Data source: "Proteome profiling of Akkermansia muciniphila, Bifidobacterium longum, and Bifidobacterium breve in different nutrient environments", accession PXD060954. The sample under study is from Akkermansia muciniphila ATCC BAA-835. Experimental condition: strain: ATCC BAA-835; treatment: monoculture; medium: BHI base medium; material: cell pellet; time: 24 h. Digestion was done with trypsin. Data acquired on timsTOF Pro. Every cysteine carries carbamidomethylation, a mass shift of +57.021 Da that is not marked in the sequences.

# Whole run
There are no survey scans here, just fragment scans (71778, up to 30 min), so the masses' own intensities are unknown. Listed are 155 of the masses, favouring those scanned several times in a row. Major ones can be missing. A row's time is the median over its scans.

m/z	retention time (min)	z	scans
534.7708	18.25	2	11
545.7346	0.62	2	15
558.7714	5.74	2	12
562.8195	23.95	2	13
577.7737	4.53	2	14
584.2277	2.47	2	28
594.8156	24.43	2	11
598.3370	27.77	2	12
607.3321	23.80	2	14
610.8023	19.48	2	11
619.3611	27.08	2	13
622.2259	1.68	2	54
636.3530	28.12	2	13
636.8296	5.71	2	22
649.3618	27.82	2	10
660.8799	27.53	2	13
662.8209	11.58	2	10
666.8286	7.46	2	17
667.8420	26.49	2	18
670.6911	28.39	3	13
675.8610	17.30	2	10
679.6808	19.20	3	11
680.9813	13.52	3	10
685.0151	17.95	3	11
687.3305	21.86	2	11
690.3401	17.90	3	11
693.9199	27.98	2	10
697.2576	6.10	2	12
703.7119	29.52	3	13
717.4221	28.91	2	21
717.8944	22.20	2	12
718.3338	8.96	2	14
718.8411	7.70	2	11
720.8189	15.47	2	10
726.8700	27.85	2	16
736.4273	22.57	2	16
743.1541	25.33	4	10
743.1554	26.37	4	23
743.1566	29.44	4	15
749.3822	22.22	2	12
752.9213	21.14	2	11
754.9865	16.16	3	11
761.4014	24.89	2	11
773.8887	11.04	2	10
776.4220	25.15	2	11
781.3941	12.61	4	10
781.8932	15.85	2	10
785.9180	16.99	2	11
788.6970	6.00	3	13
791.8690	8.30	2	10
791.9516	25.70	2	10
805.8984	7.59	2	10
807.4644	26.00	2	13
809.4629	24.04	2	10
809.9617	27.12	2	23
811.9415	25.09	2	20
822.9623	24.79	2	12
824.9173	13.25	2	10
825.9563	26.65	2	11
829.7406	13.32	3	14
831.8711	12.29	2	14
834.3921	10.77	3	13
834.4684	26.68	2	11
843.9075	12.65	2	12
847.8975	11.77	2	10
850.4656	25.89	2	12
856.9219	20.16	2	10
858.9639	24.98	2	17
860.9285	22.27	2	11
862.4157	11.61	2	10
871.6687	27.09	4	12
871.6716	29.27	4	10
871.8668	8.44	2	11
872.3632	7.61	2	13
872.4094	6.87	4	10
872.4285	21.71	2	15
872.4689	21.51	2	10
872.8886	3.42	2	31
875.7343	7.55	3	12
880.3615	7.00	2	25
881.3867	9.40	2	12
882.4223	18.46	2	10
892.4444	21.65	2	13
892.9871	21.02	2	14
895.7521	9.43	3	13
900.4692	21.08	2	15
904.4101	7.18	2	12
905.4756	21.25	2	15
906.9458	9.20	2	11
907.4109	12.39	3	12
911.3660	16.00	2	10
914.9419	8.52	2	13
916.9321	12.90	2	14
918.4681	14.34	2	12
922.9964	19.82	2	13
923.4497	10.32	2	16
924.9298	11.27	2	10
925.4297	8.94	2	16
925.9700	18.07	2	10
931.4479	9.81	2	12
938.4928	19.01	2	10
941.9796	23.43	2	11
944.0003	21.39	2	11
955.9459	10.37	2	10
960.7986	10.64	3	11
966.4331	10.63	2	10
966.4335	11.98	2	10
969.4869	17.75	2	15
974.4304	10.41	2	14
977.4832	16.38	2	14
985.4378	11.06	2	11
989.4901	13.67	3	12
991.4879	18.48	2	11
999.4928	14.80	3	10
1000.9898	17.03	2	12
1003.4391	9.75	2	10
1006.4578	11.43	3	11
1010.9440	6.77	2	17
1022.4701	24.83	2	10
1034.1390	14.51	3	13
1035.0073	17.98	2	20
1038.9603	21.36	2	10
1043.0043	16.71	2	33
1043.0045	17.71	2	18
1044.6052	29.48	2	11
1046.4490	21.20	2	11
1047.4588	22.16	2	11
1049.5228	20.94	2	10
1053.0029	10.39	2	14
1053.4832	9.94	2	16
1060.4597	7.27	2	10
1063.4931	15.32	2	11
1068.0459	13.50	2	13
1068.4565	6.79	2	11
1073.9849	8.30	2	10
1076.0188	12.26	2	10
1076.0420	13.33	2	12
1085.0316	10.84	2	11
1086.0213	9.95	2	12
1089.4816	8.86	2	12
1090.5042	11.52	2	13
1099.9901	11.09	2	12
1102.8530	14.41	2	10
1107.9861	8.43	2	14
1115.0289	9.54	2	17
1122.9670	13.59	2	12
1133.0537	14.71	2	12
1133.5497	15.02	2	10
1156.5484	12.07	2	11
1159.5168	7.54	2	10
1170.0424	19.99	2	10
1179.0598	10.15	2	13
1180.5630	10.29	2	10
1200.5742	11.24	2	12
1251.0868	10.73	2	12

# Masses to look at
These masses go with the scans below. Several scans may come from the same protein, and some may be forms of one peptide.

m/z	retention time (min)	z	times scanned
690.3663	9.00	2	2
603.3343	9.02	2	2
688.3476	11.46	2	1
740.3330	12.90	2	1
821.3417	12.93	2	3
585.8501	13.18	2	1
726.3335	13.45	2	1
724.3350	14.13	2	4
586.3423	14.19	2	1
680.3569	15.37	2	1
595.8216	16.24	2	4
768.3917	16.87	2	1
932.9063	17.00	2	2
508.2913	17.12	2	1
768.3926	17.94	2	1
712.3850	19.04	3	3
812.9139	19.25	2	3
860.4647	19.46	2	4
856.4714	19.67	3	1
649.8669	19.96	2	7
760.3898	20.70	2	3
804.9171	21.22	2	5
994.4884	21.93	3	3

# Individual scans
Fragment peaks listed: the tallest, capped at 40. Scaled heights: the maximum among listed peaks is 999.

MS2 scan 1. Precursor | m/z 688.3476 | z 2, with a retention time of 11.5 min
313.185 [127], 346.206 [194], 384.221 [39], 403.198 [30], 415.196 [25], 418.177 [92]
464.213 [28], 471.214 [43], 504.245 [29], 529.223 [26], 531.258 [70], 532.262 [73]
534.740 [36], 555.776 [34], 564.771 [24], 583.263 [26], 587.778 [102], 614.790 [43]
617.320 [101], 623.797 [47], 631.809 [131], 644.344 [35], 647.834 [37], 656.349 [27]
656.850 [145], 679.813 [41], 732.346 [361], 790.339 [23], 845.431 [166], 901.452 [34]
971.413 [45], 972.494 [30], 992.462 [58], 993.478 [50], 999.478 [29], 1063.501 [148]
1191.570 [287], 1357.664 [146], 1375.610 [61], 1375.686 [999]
Peaks accounted for:
346.206  y4
617.320  y7 +AAE
732.346  y8 +D
845.431  y9 +I
992.462  y10 +M[+15.9949]
1063.501  y11 +A
532.262  y11++
1191.570  y12 +Q
631.809  y13++ +A
313.185  b3 +IAQ
384.221  b4 +A
531.258  b5 +M[+15.9949]
644.344  b6 +I
901.452  b9 +DAA
587.778  y12-NH3++
656.349  prec-CH4SO++
1375.686  prec
Peptide call: IAQAM[+15.9949]IDAAEAAGK
Probability: 99%
Close rivals: n/a

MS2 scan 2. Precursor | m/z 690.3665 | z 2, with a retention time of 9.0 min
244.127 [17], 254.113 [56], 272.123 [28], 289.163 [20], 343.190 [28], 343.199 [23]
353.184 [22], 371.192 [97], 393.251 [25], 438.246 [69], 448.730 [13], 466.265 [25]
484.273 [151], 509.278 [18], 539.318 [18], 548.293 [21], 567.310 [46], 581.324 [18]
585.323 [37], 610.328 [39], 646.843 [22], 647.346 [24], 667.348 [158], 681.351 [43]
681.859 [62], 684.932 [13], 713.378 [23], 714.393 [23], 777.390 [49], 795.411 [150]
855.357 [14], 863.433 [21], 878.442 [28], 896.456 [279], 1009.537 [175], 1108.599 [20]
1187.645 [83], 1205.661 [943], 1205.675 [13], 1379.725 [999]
Peaks accounted for:
438.246  y4
509.278  y5 +A
610.328  y6 +T
667.348  y7 +G
795.411  y8 +Q
896.456  y9 +T
448.730  y9++
1009.537  y10 +L
1108.599  y11 +V
1205.661  y12 +P
646.843  y13++ +S
272.123  b3 +SSP
371.192  b4 +V
484.273  b5 +L
585.323  b6 +T
713.378  b7 +Q
777.390  y8-H2O
878.442  y9-H2O
1187.645  y12-H2O
254.113  b3-H2O
353.184  b4-H2O
466.265  b5-H2O
567.310  b6-H2O
244.127  a3
681.351  prec-H2O++
681.859  prec-NH3++
1379.725  prec
539.318  int PVLTQ
647.346  y13++ isotope
Peptide call: SSPVLTQGTAGPHK
Probability: 99%
Close rivals: n/a

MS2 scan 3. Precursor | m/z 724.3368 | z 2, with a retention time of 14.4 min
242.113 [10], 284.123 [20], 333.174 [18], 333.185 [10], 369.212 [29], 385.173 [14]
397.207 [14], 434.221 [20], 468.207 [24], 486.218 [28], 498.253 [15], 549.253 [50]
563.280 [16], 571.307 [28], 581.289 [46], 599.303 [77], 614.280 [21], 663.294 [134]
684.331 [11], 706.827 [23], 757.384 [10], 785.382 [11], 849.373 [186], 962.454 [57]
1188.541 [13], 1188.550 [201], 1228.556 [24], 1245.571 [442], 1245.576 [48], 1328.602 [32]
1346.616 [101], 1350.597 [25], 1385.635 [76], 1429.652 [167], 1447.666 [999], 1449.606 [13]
Peaks accounted for:
333.174  y3 +EGK
434.221  y4 +T
549.253  y5 +D
663.294  y6 +N
849.373  y7 +W
962.454  y8 +I
1188.550  y10 +PE
1245.576  y11 +G
1346.616  y12 +T
486.218  b5
599.303  b6 +I
785.382  b7 +W
1228.556  y11-NH3
614.280  y11-H2O++
1328.602  y12-H2O
242.113  b3-H2O
468.207  b5-H2O
581.289  b6-H2O
571.307  a6
757.384  a7
1447.666  prec
284.123  int GPE
385.173  int TGPE
397.207  int GPEI
Peptide call: TTGPEIWNDTEGK
Probability: 99%
Close rivals: n/a

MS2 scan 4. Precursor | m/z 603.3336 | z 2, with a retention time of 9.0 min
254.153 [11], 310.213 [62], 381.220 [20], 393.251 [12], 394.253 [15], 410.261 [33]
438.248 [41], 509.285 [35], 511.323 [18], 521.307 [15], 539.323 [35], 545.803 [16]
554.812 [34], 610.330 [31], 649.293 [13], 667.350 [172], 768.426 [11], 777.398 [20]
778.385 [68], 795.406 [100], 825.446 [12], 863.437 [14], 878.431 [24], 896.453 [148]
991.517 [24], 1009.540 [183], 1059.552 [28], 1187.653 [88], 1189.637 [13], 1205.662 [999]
Compared with scan 2, the neutral mass is about 174.07 Da lighter. The peaks in common include scan 2's y4, y5, y6, y7, y8, y9 and y10. Shifted by that mass: that scan's b5 to 310.213 (b3 here), b7 to 539.323 (b5 here).
Peaks accounted for:
381.220  y3 +PHK
438.248  y4 +G
509.285  y5 +A
610.330  y6 +T
667.350  y7 +G
795.406  y8 +Q
896.453  y9 +T
1009.540  y10 +L
554.812  y11++ +V
310.213  b3 +PVL
539.323  b5 +TQ
768.426  b8 +GTA
825.446  b9 +G
1059.552  b11 +PH
777.398  y8-H2O
778.385  y8-NH3
878.431  y9-H2O
991.517  y10-H2O
545.803  y11-H2O++
393.251  b4-H2O
521.307  b5-H2O
511.323  a5
1205.662  prec
Peptide call: PVLTQGTAGPHK
Probability: 99%
Close rivals: n/a

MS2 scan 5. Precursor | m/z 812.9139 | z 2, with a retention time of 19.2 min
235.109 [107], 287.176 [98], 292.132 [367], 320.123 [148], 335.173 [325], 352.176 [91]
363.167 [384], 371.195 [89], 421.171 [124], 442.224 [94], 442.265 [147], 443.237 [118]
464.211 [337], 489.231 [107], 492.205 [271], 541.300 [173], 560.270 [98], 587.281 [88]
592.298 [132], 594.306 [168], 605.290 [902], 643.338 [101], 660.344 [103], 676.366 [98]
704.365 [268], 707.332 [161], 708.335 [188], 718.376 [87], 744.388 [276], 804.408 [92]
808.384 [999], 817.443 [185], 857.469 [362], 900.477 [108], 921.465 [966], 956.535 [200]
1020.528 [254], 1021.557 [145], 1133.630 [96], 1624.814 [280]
Peaks accounted for:
707.332  y7
808.384  y8 +T
921.465  y9 +L
1020.528  y10 +V
1133.630  y11 +L
235.109  b2 +AY
292.132  b3 +G
363.167  b4 +A
492.205  b5 +E
605.290  b6 +L
704.365  b7 +V
817.443  b8 +L
643.338  y7-CH4SO
744.388  y8-CH4SO
857.469  y9-CH4SO
956.535  y10-CH4SO
587.281  b6-H2O
900.477  b9-H2O
335.173  a4
464.211  a5
676.366  a7
804.408  prec-NH3++
1624.814  prec
421.171  int YGAE
Peptide call: AYGAELVLTDGALGM[+15.9949]K
Probability: 99%
Close rivals: n/a

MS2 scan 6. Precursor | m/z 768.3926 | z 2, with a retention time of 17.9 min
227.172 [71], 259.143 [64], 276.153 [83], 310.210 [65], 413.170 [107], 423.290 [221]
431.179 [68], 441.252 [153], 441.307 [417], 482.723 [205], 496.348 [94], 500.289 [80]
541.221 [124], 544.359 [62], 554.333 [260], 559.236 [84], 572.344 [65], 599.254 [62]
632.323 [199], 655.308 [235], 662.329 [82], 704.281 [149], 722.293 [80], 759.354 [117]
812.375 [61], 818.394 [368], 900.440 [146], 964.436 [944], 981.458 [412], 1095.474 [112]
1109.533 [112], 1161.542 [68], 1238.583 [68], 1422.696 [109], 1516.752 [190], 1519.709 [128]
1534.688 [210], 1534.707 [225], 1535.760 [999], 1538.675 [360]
Peaks accounted for:
964.436  y8
482.723  y8++
1095.474  y9 +M
655.308  y11++ +LT
1422.696  y12 +I
227.172  b2 +II
441.307  b4 +LT
572.344  b5 +M
900.440  y8-CH4SO
423.290  b4-H2O
554.333  b5-H2O
Peptide call: IILTMPETM[+15.9949]SVER
Probability: 90%
Close rivals: n/a

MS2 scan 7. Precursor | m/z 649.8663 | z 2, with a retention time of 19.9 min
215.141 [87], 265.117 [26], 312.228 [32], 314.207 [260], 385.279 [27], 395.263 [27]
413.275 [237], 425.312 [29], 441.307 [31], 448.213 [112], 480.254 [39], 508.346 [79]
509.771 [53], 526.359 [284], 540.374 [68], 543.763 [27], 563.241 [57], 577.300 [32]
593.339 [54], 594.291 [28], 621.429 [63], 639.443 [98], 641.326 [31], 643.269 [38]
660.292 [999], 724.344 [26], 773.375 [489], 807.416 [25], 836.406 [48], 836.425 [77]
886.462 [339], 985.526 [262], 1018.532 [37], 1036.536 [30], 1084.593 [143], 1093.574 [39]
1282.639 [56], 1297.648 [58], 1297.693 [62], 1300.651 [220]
Peaks accounted for:
448.213  y4
563.241  y5 +D
660.292  y6 +P
773.375  y7 +L
886.462  y8 +L
985.526  y9 +V
1084.593  y10 +V
215.141  b2 +TI
314.207  b3 +V
413.275  b4 +V
526.359  b5 +L
639.443  b6 +L
643.269  y6-NH3
395.263  b4-H2O
508.346  b5-H2O
621.429  b6-H2O
385.279  a4
312.228  int IVV
425.312  int IVVL
Peptide call: TIVVLLPDTGDR
Probability: 99%
Close rivals: n/a

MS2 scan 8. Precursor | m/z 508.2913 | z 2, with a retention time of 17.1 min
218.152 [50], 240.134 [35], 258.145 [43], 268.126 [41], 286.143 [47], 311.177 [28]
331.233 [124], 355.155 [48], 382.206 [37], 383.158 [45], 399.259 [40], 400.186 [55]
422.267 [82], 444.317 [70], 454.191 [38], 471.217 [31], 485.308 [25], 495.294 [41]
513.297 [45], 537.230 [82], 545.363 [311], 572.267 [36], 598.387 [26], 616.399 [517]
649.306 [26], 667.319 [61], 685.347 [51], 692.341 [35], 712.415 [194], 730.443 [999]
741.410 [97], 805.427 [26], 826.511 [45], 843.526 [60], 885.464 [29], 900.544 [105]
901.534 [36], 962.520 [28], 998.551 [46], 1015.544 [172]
Peaks accounted for:
218.152  y2 +AK
331.233  y3 +L
444.317  y4 +L
545.363  y5 +T
616.399  y6 +A
730.443  y7 +N
843.526  y8 +L
422.267  y8++
900.544  y9 +G
286.143  b3 +N[+0.9840]GL
400.186  b4 +N
471.217  b5 +A
572.267  b6 +T
685.347  b7 +L
598.387  y6-H2O
826.511  y8-NH3
268.126  b3-H2O
383.158  b4-NH3
454.191  b5-NH3
258.145  a3
399.259  int ATLL
Peptide call: N[+0.9840]GLNATLLAK
Probability: 75%
Close rivals: N[+0.9840]GLNATILAK (prob. 25%)
Leucine and isoleucine cannot be told apart here.

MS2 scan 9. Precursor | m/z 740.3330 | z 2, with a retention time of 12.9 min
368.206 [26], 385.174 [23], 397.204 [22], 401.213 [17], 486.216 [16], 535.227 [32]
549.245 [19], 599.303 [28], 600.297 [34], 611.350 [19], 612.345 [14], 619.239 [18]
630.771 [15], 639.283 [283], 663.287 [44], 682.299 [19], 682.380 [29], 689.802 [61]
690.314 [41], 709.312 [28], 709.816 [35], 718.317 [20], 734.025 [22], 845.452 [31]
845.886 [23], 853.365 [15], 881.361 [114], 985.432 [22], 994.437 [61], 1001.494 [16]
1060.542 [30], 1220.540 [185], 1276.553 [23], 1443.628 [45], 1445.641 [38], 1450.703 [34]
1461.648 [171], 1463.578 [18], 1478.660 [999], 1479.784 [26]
Against scan 3, the neutral mass is about 31.99 Da heavier. The peaks in common include that scan's b5, b6, y5 and y6. Shifted by that mass: that scan's y7 to 881.361, y8 to 994.437, y10 to 1220.540.
Peaks accounted for:
549.245  y5
663.287  y6 +N
881.361  y7 +W[+31.9898]
994.437  y8 +I
1220.540  y10 +PE
639.283  y11++ +G
689.802  y12++ +T
486.216  b5
599.303  b6 +I
1276.553  b11
630.771  y11-NH3++
397.204  int GPEI
Peptide call: TTGPEIW[+31.9898]NDTEGK
Probability: 90%
Close rivals: n/a

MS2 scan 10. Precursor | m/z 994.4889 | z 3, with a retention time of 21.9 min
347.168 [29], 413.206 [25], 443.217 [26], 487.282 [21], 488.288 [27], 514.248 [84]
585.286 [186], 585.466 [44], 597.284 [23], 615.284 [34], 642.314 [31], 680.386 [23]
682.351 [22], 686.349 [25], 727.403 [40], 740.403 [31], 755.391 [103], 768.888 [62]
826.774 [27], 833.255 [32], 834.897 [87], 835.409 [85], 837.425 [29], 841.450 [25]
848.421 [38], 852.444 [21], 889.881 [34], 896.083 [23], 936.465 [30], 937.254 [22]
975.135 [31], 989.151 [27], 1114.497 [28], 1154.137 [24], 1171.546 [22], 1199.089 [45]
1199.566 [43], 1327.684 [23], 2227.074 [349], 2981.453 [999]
Peaks accounted for:
834.897  y15++
2227.074  y20
1199.089  y22++ +GL
443.217  b4
514.248  b5 +A
585.286  b6 +A
642.314  b7 +G
755.391  b8 +L
852.444  b9 +P
2981.453  prec
615.284  int PGQFAN
Peptide call: AEELAAGLPNSFIPGQFANPSNPEAHFR
Probability: 90%
Close rivals: n/a

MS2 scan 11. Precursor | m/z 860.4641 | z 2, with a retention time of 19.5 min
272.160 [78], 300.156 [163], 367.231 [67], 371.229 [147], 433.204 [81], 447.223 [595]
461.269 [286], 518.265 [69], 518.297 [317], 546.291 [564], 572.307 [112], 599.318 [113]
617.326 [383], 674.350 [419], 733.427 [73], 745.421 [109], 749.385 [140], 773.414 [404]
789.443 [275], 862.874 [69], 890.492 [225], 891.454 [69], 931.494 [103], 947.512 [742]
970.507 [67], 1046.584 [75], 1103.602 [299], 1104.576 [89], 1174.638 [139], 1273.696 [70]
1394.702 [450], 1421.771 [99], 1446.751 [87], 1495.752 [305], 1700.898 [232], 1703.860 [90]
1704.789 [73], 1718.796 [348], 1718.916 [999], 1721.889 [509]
Peaks accounted for:
461.269  y5
789.443  y9
890.492  y10 +T
947.512  y11 +G
1046.584  y12 +V
1103.602  y13 +G
1174.638  y14 +A
1273.696  y15 +V
300.156  b3 +ADI
447.223  b4 +F
546.291  b5 +V
617.326  b6 +A
674.350  b7 +G
773.414  b8 +V
931.494  b10 +GT
599.318  b6-H2O
970.507  b11-H2O
272.160  a3
518.297  a5
745.421  a8
371.229  int ITGV
Peptide call: ADIFVAGVGTGGTITGVGK
Probability: 99%
Close rivals: n/a

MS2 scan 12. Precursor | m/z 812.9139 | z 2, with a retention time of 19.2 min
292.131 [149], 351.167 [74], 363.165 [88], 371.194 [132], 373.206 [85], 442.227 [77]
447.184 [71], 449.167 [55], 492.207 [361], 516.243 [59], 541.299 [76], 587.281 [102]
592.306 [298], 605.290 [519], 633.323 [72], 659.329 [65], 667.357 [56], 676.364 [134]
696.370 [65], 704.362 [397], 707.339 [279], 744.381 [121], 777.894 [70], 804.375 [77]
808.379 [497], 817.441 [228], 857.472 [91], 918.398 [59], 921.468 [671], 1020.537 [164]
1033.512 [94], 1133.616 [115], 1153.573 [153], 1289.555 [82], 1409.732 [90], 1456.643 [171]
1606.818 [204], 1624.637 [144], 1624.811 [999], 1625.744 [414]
The same precursor as scan 5 and at about the same time. Recurring here: scan 5's b6, b7, b8, y7, y8, y9, y10 and y11.
Peaks accounted for:
351.167  y3 +GM[+15.9949]K
592.306  y6 +GAL
707.339  y7 +D
808.379  y8 +T
921.468  y9 +L
1020.537  y10 +V
1133.616  y11 +L
667.357  y13++ +AE
292.131  b3 +AYG
363.165  b4 +A
492.207  b5 +E
605.290  b6 +L
704.362  b7 +V
817.441  b8 +L
1033.512  b10 +TD
744.381  y8-CH4SO
857.472  y9-CH4SO
587.281  b6-H2O
676.364  a7
1624.811  prec
371.194  int GAEL
Peptide call: AYGAELVLTDGALGM[+15.9949]K
Probability: 99%
Close rivals: n/a

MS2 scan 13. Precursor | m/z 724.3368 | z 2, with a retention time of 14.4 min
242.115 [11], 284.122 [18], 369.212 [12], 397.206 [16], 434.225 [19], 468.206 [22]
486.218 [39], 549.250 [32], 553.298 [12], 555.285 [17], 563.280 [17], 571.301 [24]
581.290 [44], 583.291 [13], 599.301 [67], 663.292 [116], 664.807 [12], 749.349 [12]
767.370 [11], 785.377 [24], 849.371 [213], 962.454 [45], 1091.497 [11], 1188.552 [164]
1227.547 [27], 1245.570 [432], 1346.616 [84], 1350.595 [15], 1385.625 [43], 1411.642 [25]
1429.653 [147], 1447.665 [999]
The same precursor as scan 3 and at about the same time. The peaks in common include scan 3's y4, y5, y6, y7, y8, y10, y11 and y12.
Peaks accounted for:
434.225  y4
549.250  y5 +D
663.292  y6 +N
849.371  y7 +W
962.454  y8 +I
1091.497  y9 +E
1188.552  y10 +P
1245.570  y11 +G
1346.616  y12 +T
486.218  b5
599.301  b6 +I
785.377  b7 +W
664.807  y12-H2O++
242.115  b3-H2O
468.206  b5-H2O
581.290  b6-H2O
767.370  b7-H2O
1447.665  prec
284.122  int GPE
397.206  int GPEI
Peptide call: TTGPEIWNDTEGK
Probability: 99%
Close rivals: n/a

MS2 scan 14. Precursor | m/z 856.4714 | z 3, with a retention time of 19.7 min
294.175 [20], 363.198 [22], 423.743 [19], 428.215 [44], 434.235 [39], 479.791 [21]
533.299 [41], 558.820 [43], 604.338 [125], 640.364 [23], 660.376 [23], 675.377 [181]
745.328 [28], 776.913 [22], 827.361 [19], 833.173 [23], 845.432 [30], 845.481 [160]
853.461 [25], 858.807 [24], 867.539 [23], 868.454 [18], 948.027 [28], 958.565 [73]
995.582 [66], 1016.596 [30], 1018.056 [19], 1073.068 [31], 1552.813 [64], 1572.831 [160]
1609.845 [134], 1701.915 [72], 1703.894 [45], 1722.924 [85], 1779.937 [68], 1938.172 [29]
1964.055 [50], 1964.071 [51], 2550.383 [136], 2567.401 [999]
Peaks accounted for:
363.198  y3 +TSR
434.235  y4 +A
533.299  y5 +V
604.338  y6 +A
675.377  y7 +A
845.481  y9 +GL
958.565  y10 +I
479.791  y10++
558.820  y12++ +TG
1572.831  y17
640.364  b6
995.582  b9 +IIE
1552.813  b15
776.913  b15++
1609.845  b16 +G
1722.924  b17 +I
1779.937  b18 +G
1964.071  b20 +LA
1018.056  b21++ +A
853.461  b17-NH3++
2567.401  prec
428.215  int KPDS
Peptide call: LKPDSVIIEPTSGNTGIGLAAVATSR
Probability: 90%
Close rivals: n/a

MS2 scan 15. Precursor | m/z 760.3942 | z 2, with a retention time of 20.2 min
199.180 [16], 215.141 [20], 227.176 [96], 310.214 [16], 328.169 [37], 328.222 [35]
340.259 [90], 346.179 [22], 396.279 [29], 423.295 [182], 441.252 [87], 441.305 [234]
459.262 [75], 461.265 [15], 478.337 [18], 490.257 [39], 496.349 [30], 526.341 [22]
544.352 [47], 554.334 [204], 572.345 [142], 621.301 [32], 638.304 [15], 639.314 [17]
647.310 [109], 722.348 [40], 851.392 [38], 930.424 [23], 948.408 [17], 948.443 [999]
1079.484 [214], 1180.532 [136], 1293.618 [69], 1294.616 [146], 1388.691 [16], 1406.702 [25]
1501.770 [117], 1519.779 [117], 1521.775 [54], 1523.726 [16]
Against scan 6, the neutral mass is about 16.00 Da lighter. Recurring here: that scan's b2, b4 and b5. Shifted by that mass, divided by the ion's charge: scan 6's y8 to 948.443, y9 to 1079.484, y11++ to 647.310, y12 to 1406.702.
Peaks accounted for:
490.257  y4
621.301  y5 +M
722.348  y6 +T
851.392  y7 +E
948.443  y8 +P
1079.484  y9 +M
1180.532  y10 +T
1293.618  y11 +L
647.310  y11++
1406.702  y12 +I
227.176  b2 +II
340.259  b3 +L
441.305  b4 +T
572.345  b5 +M
930.424  y8-H2O
638.304  y11-H2O++
1388.691  y12-H2O
423.295  b4-H2O
554.334  b5-H2O
199.180  a2
544.352  a5
1519.779  prec
310.214  int ILT-H2O
328.169  int LTM-H2O
328.222  int ILT
346.179  int LTM
459.262  int ILTM
Peptide call: IILTMPETMSVER
Probability: 99%
Close rivals: n/a

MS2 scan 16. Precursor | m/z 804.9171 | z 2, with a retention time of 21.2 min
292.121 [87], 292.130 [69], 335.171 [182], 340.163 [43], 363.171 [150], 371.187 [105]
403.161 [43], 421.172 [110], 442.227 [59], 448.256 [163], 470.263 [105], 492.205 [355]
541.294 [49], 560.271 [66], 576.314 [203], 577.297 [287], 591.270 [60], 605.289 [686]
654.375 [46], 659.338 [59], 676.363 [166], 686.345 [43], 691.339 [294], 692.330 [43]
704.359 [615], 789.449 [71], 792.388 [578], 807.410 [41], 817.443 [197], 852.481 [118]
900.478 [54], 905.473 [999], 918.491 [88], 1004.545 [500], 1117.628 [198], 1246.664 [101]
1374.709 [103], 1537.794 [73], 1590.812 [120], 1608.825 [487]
Relative to scan 5, the neutral mass is about 15.99 Da lighter. Shared peaks include scan 5's b3, b4, b5, b6, b7 and b8. Shifted by that mass: that scan's y7 to 691.339, y8 to 792.388, y9 to 905.473, y10 to 1004.545, y11 to 1117.628.
Peaks accounted for:
335.171  y3 +GMK
448.256  y4 +L
576.314  y6 +GA
691.339  y7 +D
792.388  y8 +T
905.473  y9 +L
1004.545  y10 +V
1117.628  y11 +L
1246.664  y12 +E
1374.709  y14 +GA
1537.794  y15 +Y
292.130  b3 +AYG
363.171  b4 +A
492.205  b5 +E
605.289  b6 +L
704.359  b7 +V
817.443  b8 +L
918.491  b9 +T
686.345  b7-H2O
900.478  b9-H2O
577.297  a6
676.363  a7
789.449  a8
1608.825  prec
421.172  int YGAE
Peptide call: AYGAELVLTDGALGMK
Probability: 99%
Close rivals: n/a

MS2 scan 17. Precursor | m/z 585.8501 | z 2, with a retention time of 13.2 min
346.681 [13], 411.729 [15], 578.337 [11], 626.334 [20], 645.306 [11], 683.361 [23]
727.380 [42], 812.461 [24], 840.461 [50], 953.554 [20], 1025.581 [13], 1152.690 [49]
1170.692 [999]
Peaks accounted for:
626.334  b6
727.380  b7 +T
840.461  b8 +L
953.554  b9 +L
411.729  b8-H2O++
1170.692  prec
Peptide call: RNGLNATLLAK
Probability: 55%
Close rivals: RNGLNATILAK (prob. 30%)
Leucine and isoleucine cannot be told apart here.

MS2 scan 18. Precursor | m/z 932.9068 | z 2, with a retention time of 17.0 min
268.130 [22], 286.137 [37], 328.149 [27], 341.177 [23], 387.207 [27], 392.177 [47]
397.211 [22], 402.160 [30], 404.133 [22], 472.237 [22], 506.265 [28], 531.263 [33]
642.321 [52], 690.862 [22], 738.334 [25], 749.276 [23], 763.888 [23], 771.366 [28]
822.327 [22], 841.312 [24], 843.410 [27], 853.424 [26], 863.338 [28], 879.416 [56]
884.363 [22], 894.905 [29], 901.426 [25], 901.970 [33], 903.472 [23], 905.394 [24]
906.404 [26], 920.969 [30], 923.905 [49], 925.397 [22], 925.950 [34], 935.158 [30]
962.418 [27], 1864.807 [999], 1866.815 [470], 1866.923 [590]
Peaks accounted for:
392.177  y3 +CGR
962.418  y8
642.321  b5
923.905  prec-H2O++
1864.807  prec
Peptide call: HYDLITCESPWACGR
Probability: 60%
Close rivals: n/a

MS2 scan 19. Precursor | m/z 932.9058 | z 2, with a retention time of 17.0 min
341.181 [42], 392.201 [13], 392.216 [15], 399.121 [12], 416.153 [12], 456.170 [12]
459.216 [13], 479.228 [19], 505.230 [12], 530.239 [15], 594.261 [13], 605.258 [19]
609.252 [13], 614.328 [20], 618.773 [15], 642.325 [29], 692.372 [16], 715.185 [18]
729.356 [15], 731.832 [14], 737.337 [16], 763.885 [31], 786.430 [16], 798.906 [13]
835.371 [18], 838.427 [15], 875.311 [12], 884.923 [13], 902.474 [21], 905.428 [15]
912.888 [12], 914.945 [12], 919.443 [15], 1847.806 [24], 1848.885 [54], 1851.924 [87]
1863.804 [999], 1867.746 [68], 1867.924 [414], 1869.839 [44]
Peaks accounted for:
416.153  b3 +HYD
642.325  b5 +LI
737.337  b12++
614.328  a5
Peptide call: HYDLITCESPWACGR
Probability: 60%
Close rivals: n/a

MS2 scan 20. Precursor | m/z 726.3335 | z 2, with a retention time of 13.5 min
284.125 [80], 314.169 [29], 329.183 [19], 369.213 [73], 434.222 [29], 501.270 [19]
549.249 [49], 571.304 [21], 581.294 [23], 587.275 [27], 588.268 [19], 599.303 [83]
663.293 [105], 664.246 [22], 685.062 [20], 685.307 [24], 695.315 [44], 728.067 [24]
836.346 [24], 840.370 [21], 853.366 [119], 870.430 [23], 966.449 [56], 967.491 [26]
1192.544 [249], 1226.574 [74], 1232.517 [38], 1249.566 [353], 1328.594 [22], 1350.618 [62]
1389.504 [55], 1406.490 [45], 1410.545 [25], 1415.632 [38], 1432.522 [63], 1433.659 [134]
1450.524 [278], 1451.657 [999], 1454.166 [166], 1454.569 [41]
Relative to scan 3, this peptide measures about 3.99 Da heavier. The peaks in common include that scan's b6, y4, y5 and y6. Moved by the same mass: scan 3's y7 to 853.366, y8 to 966.449, y10 to 1192.544, y11 to 1249.566, y12 to 1350.618.
Peaks accounted for:
434.222  y4
549.249  y5 +D
663.293  y6 +N
853.366  y7 +W[+3.9949]
966.449  y8 +I
1192.544  y10 +PE
1249.566  y11 +G
1350.618  y12 +T
599.303  b6
836.346  y7-NH3
588.268  y10-NH3++
581.294  b6-H2O
571.304  a6
1451.657  prec
284.125  int GPE
Peptide call: TTGPEIW[+3.9949]NDTEGK
Probability: 90%
Close rivals: n/a

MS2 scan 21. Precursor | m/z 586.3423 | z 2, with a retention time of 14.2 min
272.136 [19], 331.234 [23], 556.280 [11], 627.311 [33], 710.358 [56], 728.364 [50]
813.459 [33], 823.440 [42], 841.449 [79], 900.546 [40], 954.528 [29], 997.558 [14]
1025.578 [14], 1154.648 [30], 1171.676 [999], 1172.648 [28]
Peaks accounted for:
331.234  y3 +LAK
900.546  y9
272.136  b2 +RN[+0.9840]
556.280  b5 +GLN
627.311  b6 +A
728.364  b7 +T
841.449  b8 +L
954.528  b9 +L
1025.578  b10 +A
997.558  y10-H2O
710.358  b7-H2O
823.440  b8-H2O
1171.676  prec
Peptide call: RN[+0.9840]GLNATLLAK
Probability: 75%
Close rivals: RN[+0.9840]GLNATILAK (prob. 25%)
Leucine and isoleucine cannot be told apart here.

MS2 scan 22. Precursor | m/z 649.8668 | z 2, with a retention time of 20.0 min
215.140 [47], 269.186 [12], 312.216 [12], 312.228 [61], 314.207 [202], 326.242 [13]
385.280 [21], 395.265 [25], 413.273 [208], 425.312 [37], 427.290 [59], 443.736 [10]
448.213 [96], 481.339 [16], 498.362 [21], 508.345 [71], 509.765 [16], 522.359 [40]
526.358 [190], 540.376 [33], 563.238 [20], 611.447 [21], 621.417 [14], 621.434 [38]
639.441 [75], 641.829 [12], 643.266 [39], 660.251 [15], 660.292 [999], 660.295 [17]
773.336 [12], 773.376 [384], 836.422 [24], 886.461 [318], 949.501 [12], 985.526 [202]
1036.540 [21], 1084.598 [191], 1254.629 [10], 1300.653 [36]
Same precursor as scan 7 and at about the same time. Shared peaks include that scan's b6, y4, y5, y6, y7, y8, y9 and y10.
Peaks accounted for:
448.213  y4
563.238  y5 +D
660.295  y6 +P
773.376  y7 +L
886.461  y8 +L
443.736  y8++
985.526  y9 +V
1084.598  y10 +V
215.140  b2 +TI
314.207  b3 +V
413.273  b4 +V
526.358  b5 +L
639.441  b6 +L
643.266  y6-NH3
395.265  b4-H2O
508.345  b5-H2O
621.434  b6-H2O
385.280  a4
498.362  a5
611.447  a6
312.228  int IVV
326.242  int VLL
425.312  int IVVL
Peptide call: TIVVLLPDTGDR
Probability: 99%
Close rivals: n/a

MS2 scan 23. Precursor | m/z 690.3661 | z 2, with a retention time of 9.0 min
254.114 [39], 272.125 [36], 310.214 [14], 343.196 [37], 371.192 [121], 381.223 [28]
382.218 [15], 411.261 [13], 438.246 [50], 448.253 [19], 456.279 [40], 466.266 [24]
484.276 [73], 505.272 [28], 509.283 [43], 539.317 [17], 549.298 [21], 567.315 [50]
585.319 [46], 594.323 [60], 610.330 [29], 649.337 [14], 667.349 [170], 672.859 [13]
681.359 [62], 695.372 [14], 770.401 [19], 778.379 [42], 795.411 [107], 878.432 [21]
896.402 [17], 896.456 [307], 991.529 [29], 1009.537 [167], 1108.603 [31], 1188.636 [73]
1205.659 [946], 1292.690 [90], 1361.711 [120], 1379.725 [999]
The same precursor as scan 2 and at about the same time. Recurring here: that scan's y5, y6, y7, y8, y9, y10, y11 and y12.
Peaks accounted for:
381.223  y3 +PHK
438.246  y4 +G
509.283  y5 +A
610.330  y6 +T
667.349  y7 +G
795.411  y8 +Q
896.456  y9 +T
1009.537  y10 +L
505.272  y10++
1108.603  y11 +V
1205.659  y12 +P
1292.690  y13 +S
272.125  b3 +SSP
371.192  b4 +V
484.276  b5 +L
585.319  b6 +T
770.401  b8 +QG
649.337  y7-H2O
778.379  y8-NH3
878.432  y9-H2O
991.529  y10-H2O
1188.636  y12-NH3
594.323  y12-H2O++
254.114  b3-H2O
466.266  b5-H2O
567.315  b6-H2O
695.372  b7-H2O
343.196  a4
456.279  a5
681.359  prec-H2O++
1379.725  prec
310.214  int PVL
411.261  int PVLT
539.317  int PVLTQ
Peptide call: SSPVLTQGTAGPHK
Probability: 99%
Close rivals: n/a

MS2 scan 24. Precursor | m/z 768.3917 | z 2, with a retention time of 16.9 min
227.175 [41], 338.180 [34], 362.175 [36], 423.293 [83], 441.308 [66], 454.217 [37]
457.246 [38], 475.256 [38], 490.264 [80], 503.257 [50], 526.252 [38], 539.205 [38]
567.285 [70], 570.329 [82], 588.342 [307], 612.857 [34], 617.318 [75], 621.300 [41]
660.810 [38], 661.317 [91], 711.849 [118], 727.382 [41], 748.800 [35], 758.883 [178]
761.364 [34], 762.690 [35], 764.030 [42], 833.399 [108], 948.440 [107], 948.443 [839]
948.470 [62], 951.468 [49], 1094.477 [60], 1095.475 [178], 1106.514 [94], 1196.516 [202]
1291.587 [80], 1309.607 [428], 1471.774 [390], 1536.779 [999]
Same precursor as scan 6. A modification may sit on another residue here, which would move the fragments between the two sites. Shared peaks include scan 6's b2, b4 and y9.
Peaks accounted for:
490.264  y4
621.300  y5 +M
948.443  y8 +PET
1095.475  y9 +M[+15.9949]
1196.516  y10 +T
1309.607  y11 +L
711.849  y12++ +I
227.175  b2 +II
441.308  b4 +LT
588.342  b5 +M[+15.9949]
1291.587  y11-H2O
423.293  b4-H2O
570.329  b5-H2O
362.175  int LTM[+15.9949]
475.256  int ILTM[+15.9949]
Peptide call: IILTM[+15.9949]PETMSVER
Probability: 99%
Close rivals: n/a

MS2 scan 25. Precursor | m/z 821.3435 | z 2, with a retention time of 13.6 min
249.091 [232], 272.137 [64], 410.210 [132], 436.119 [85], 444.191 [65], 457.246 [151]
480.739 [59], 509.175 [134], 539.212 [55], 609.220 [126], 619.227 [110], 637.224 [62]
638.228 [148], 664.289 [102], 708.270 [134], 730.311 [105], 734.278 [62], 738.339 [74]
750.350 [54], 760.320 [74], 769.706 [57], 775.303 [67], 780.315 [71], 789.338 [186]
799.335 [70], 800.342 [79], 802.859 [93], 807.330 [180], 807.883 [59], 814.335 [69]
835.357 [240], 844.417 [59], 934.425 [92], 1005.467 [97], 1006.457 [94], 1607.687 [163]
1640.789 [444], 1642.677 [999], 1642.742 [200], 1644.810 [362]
Peaks accounted for: -
Peptide call: no reliable match

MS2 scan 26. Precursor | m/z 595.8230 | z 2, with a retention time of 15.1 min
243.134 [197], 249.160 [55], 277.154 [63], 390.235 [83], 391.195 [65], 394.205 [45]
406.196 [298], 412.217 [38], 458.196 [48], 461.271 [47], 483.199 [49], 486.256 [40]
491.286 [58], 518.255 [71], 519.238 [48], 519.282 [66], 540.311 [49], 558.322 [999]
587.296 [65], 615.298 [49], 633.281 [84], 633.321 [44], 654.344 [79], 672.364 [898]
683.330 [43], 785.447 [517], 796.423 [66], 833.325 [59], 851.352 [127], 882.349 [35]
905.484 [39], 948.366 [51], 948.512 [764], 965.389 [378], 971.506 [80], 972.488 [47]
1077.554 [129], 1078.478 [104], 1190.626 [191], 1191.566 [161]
Peaks accounted for:
390.235  y4
461.271  y5 +A
558.322  y6 +P
672.364  y7 +N
785.447  y8 +L
948.512  y9 +Y
1077.554  y10 +E
243.134  b2 +LE
406.196  b3 +Y
519.282  b4 +L
633.321  b5 +N
540.311  y6-H2O
491.286  a4
249.160  int YL-CO
277.154  int YL
391.195  int YLN
412.217  int PAGSV
Peptide call: LEYLNPAGSVK
Probability: 99%
Close rivals: n/a

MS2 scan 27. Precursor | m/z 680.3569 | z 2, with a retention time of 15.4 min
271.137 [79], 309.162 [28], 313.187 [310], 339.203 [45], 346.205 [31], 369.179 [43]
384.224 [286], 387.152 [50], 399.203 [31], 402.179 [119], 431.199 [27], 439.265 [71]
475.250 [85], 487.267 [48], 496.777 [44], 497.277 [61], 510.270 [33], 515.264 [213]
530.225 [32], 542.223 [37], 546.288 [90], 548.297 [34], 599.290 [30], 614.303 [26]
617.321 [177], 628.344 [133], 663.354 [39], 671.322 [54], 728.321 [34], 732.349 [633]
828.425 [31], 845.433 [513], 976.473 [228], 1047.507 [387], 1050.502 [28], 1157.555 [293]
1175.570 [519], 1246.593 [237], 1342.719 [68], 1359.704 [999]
Compared with scan 1, the neutral mass is about 15.98 Da lighter. Recurring here: scan 1's b3, b4, y4, y7, y8 and y9. Moved by the same mass: that scan's b5 to 515.264, y10 to 976.473, y11 to 1047.507, y12 to 1175.570.
Peaks accounted for:
346.205  y4
475.250  y5 +E
546.288  y6 +A
617.321  y7 +A
309.162  y7++
732.349  y8 +D
845.433  y9 +I
976.473  y10 +M
1047.507  y11 +A
1175.570  y12 +Q
1246.593  y13 +A
313.187  b3 +IAQ
384.224  b4 +A
515.264  b5 +M
628.344  b6 +I
1157.555  y12-H2O
487.267  a5
271.137  int AQA
387.152  int DAAE
402.179  int AQAM
Peptide call: IAQAMIDAAEAAGK
Probability: 90%
Close rivals: n/a

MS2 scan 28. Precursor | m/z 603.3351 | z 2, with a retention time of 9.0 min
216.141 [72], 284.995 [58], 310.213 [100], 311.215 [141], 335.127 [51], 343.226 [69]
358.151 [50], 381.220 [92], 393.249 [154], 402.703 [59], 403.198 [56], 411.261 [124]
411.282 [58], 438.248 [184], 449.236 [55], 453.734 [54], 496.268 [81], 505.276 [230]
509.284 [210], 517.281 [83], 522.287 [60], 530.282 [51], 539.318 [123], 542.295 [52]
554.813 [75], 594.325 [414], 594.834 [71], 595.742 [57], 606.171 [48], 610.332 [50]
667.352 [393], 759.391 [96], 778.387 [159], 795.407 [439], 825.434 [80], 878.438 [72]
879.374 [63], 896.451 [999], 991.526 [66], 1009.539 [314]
Same precursor as scan 4 and at about the same time. The peaks in common include that scan's y4, y5, y6, y7, y8, y9, y10 and y11++.
Peaks accounted for:
381.220  y3 +PHK
438.248  y4 +G
509.284  y5 +A
610.332  y6 +T
667.352  y7 +G
795.407  y8 +Q
896.451  y9 +T
1009.539  y10 +L
505.276  y10++
554.813  y11++ +V
310.213  b3 +PVL
411.261  b4 +T
539.318  b5 +Q
825.434  b9
530.282  b11++ +PH
778.387  y8-NH3
878.438  y9-H2O
991.526  y10-H2O
496.268  y10-H2O++
393.249  b4-H2O
522.287  b5-NH3
594.325  prec-H2O++
594.834  prec-NH3++
Peptide call: PVLTQGTAGPHK
Probability: 99%
Close rivals: n/a

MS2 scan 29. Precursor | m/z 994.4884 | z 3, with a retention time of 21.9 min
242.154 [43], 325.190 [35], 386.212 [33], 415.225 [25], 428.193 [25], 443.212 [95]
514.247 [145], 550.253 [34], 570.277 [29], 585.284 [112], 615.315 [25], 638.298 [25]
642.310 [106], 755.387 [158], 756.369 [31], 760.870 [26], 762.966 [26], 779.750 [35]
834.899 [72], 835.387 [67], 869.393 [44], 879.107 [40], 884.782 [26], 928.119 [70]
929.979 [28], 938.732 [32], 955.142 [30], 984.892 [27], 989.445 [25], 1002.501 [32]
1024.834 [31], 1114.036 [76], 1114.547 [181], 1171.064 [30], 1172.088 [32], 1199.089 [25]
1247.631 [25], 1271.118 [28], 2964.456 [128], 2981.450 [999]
Same precursor as scan 10 and at about the same time. The peaks in common include that scan's b4, b5, b6, b7, b8, y15++ and y22++.
Peaks accounted for:
756.369  y6
834.899  y15++
1114.036  y20++
1199.089  y22++ +GL
884.782  y25+++ +LAA
443.212  b4
514.247  b5 +A
585.284  b6 +A
642.310  b7 +G
755.387  b8 +L
2981.450  prec
1114.547  y20++ isotope
Peptide call: AEELAAGLPNSFIPGQFANPSNPEAHFR
Probability: 90%
Close rivals: n/a

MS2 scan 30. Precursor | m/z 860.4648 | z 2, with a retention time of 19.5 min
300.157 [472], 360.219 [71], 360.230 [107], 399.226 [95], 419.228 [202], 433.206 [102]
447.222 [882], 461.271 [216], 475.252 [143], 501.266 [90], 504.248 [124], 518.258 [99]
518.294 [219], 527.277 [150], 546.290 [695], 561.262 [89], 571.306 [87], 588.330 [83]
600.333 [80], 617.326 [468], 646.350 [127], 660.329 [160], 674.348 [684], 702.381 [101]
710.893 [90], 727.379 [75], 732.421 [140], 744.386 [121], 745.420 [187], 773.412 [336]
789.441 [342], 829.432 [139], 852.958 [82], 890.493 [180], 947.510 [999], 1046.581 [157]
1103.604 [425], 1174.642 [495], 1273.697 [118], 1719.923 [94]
The same precursor as scan 11 and at about the same time. Recurring here: that scan's y5, y9, y10, y11, y12, y13, y14 and y15.
Peaks accounted for:
360.219  y4
461.271  y5 +T
732.421  y8 +GTI
789.441  y9 +G
890.493  y10 +T
947.510  y11 +G
1046.581  y12 +V
1103.604  y13 +G
1174.642  y14 +A
1273.697  y15 +V
710.893  y16++ +F
300.157  b3 +ADI
447.222  b4 +F
546.290  b5 +V
617.326  b6 +A
674.348  b7 +G
773.412  b8 +V
702.381  y16-NH3++
419.228  a4
518.294  a5
646.350  a7
745.420  a8
1719.923  prec
475.252  int DIFV
Peptide call: ADIFVAGVGTGGTITGVGK
Probability: 99%
Close rivals: n/a

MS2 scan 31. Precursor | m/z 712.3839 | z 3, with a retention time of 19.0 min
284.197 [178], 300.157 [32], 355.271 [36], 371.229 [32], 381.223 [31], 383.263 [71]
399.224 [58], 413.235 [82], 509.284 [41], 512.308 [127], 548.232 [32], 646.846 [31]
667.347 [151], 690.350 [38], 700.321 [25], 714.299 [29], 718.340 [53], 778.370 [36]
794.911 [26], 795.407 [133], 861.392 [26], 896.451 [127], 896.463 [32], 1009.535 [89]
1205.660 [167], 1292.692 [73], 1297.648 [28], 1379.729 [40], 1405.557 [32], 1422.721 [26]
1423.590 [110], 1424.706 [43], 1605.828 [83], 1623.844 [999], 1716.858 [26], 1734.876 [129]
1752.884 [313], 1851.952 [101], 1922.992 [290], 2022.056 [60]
Compared with scan 2, the neutral mass is about 755.41 Da heavier. Shared peaks include that scan's y5, y7, y8, y9, y10, y12 and y13++.
Peaks accounted for:
381.223  y3 +PHK
509.284  y5 +AG
667.347  y7 +GT
795.407  y8 +Q
896.463  y9 +T
1009.535  y10 +L
1205.660  y12 +PV
1292.692  y13 +S
646.846  y13++
1379.729  y14 +S
1623.844  y16 +PF
1752.884  y17 +E
1922.992  y19 +AV
2022.056  y20 +V
284.197  b3 +IVA
383.263  b4 +V
512.308  b5 +E
1851.952  b19
778.370  y8-NH3
1605.828  y16-H2O
1734.876  y17-H2O
355.271  a4
300.157  int AVE
399.224  int VAVE
Peptide call: IVAVEPFSSPVLTQGTAGPHK
Probability: 99%
Close rivals: n/a

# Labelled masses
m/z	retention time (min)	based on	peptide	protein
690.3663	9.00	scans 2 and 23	SSPVLTQGTAGPHK	Cysteine synthase (B2UP53)
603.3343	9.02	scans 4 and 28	PVLTQGTAGPHK	Cysteine synthase (B2UP53)
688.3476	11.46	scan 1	IAQAM[+15.9949]IDAAEAAGK	Cysteine synthase (B2UP53)
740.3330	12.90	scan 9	TTGPEIW[+31.9898]NDTEGK	Cysteine synthase (B2UP53)
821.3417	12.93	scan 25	not assigned	-
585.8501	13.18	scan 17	RNGLNATLLAK (I or L uncertain)	Cysteine synthase (B2UP53)
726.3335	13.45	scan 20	TTGPEIW[+3.9949]NDTEGK	Cysteine synthase (B2UP53)
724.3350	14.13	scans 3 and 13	TTGPEIWNDTEGK	Cysteine synthase (B2UP53)
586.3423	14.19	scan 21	RN[+0.9840]GLNATLLAK (I or L uncertain)	Cysteine synthase (B2UP53)
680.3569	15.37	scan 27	IAQAMIDAAEAAGK	Cysteine synthase (B2UP53)
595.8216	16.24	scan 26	LEYLNPAGSVK	Cysteine synthase (B2UP53)
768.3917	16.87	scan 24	IILTM[+15.9949]PETMSVER	Cysteine synthase (B2UP53)
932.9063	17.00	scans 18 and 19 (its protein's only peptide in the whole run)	HYDLITCESPWACGR (uncertain)	Glycosyl transferase group 1 (B2UPJ8), if the peptide is right (rests on one peptide)
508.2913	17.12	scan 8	N[+0.9840]GLNATLLAK (I or L uncertain)	Cysteine synthase (B2UP53)
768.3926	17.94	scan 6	IILTMPETM[+15.9949]SVER	Cysteine synthase (B2UP53)
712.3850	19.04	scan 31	IVAVEPFSSPVLTQGTAGPHK	Cysteine synthase (B2UP53)
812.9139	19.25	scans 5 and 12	AYGAELVLTDGALGM[+15.9949]K	Cysteine synthase (B2UP53)
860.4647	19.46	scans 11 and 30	ADIFVAGVGTGGTITGVGK	Cysteine synthase (B2UP53)
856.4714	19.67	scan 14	LKPDSVIIEPTSGNTGIGLAAVATSR	Cysteine synthase (B2UP53)
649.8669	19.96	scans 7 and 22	TIVVLLPDTGDR	Cysteine synthase (B2UP53)
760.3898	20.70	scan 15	IILTMPETMSVER	Cysteine synthase (B2UP53)
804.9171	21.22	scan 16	AYGAELVLTDGALGMK	Cysteine synthase (B2UP53)
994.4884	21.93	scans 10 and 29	AEELAAGLPNSFIPGQFANPSNPEAHFR	Cysteine synthase (B2UP53)

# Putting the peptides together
- Scans 1, 2, 3, 4, 5, 6, 7, 8, 9, 10, 11, 12, 13, 14, 15, 16, 17, 20, 21, 22, 23, 24, 26, 27, 28, 29, 30 and 31: 14 peptides of Cysteine synthase (Amuc_2014, B2UP53). These scans cover residues 25-46, 49-88, 92-104, 110-125, 131-190, 201-221 and 289-300 of its 309 residues.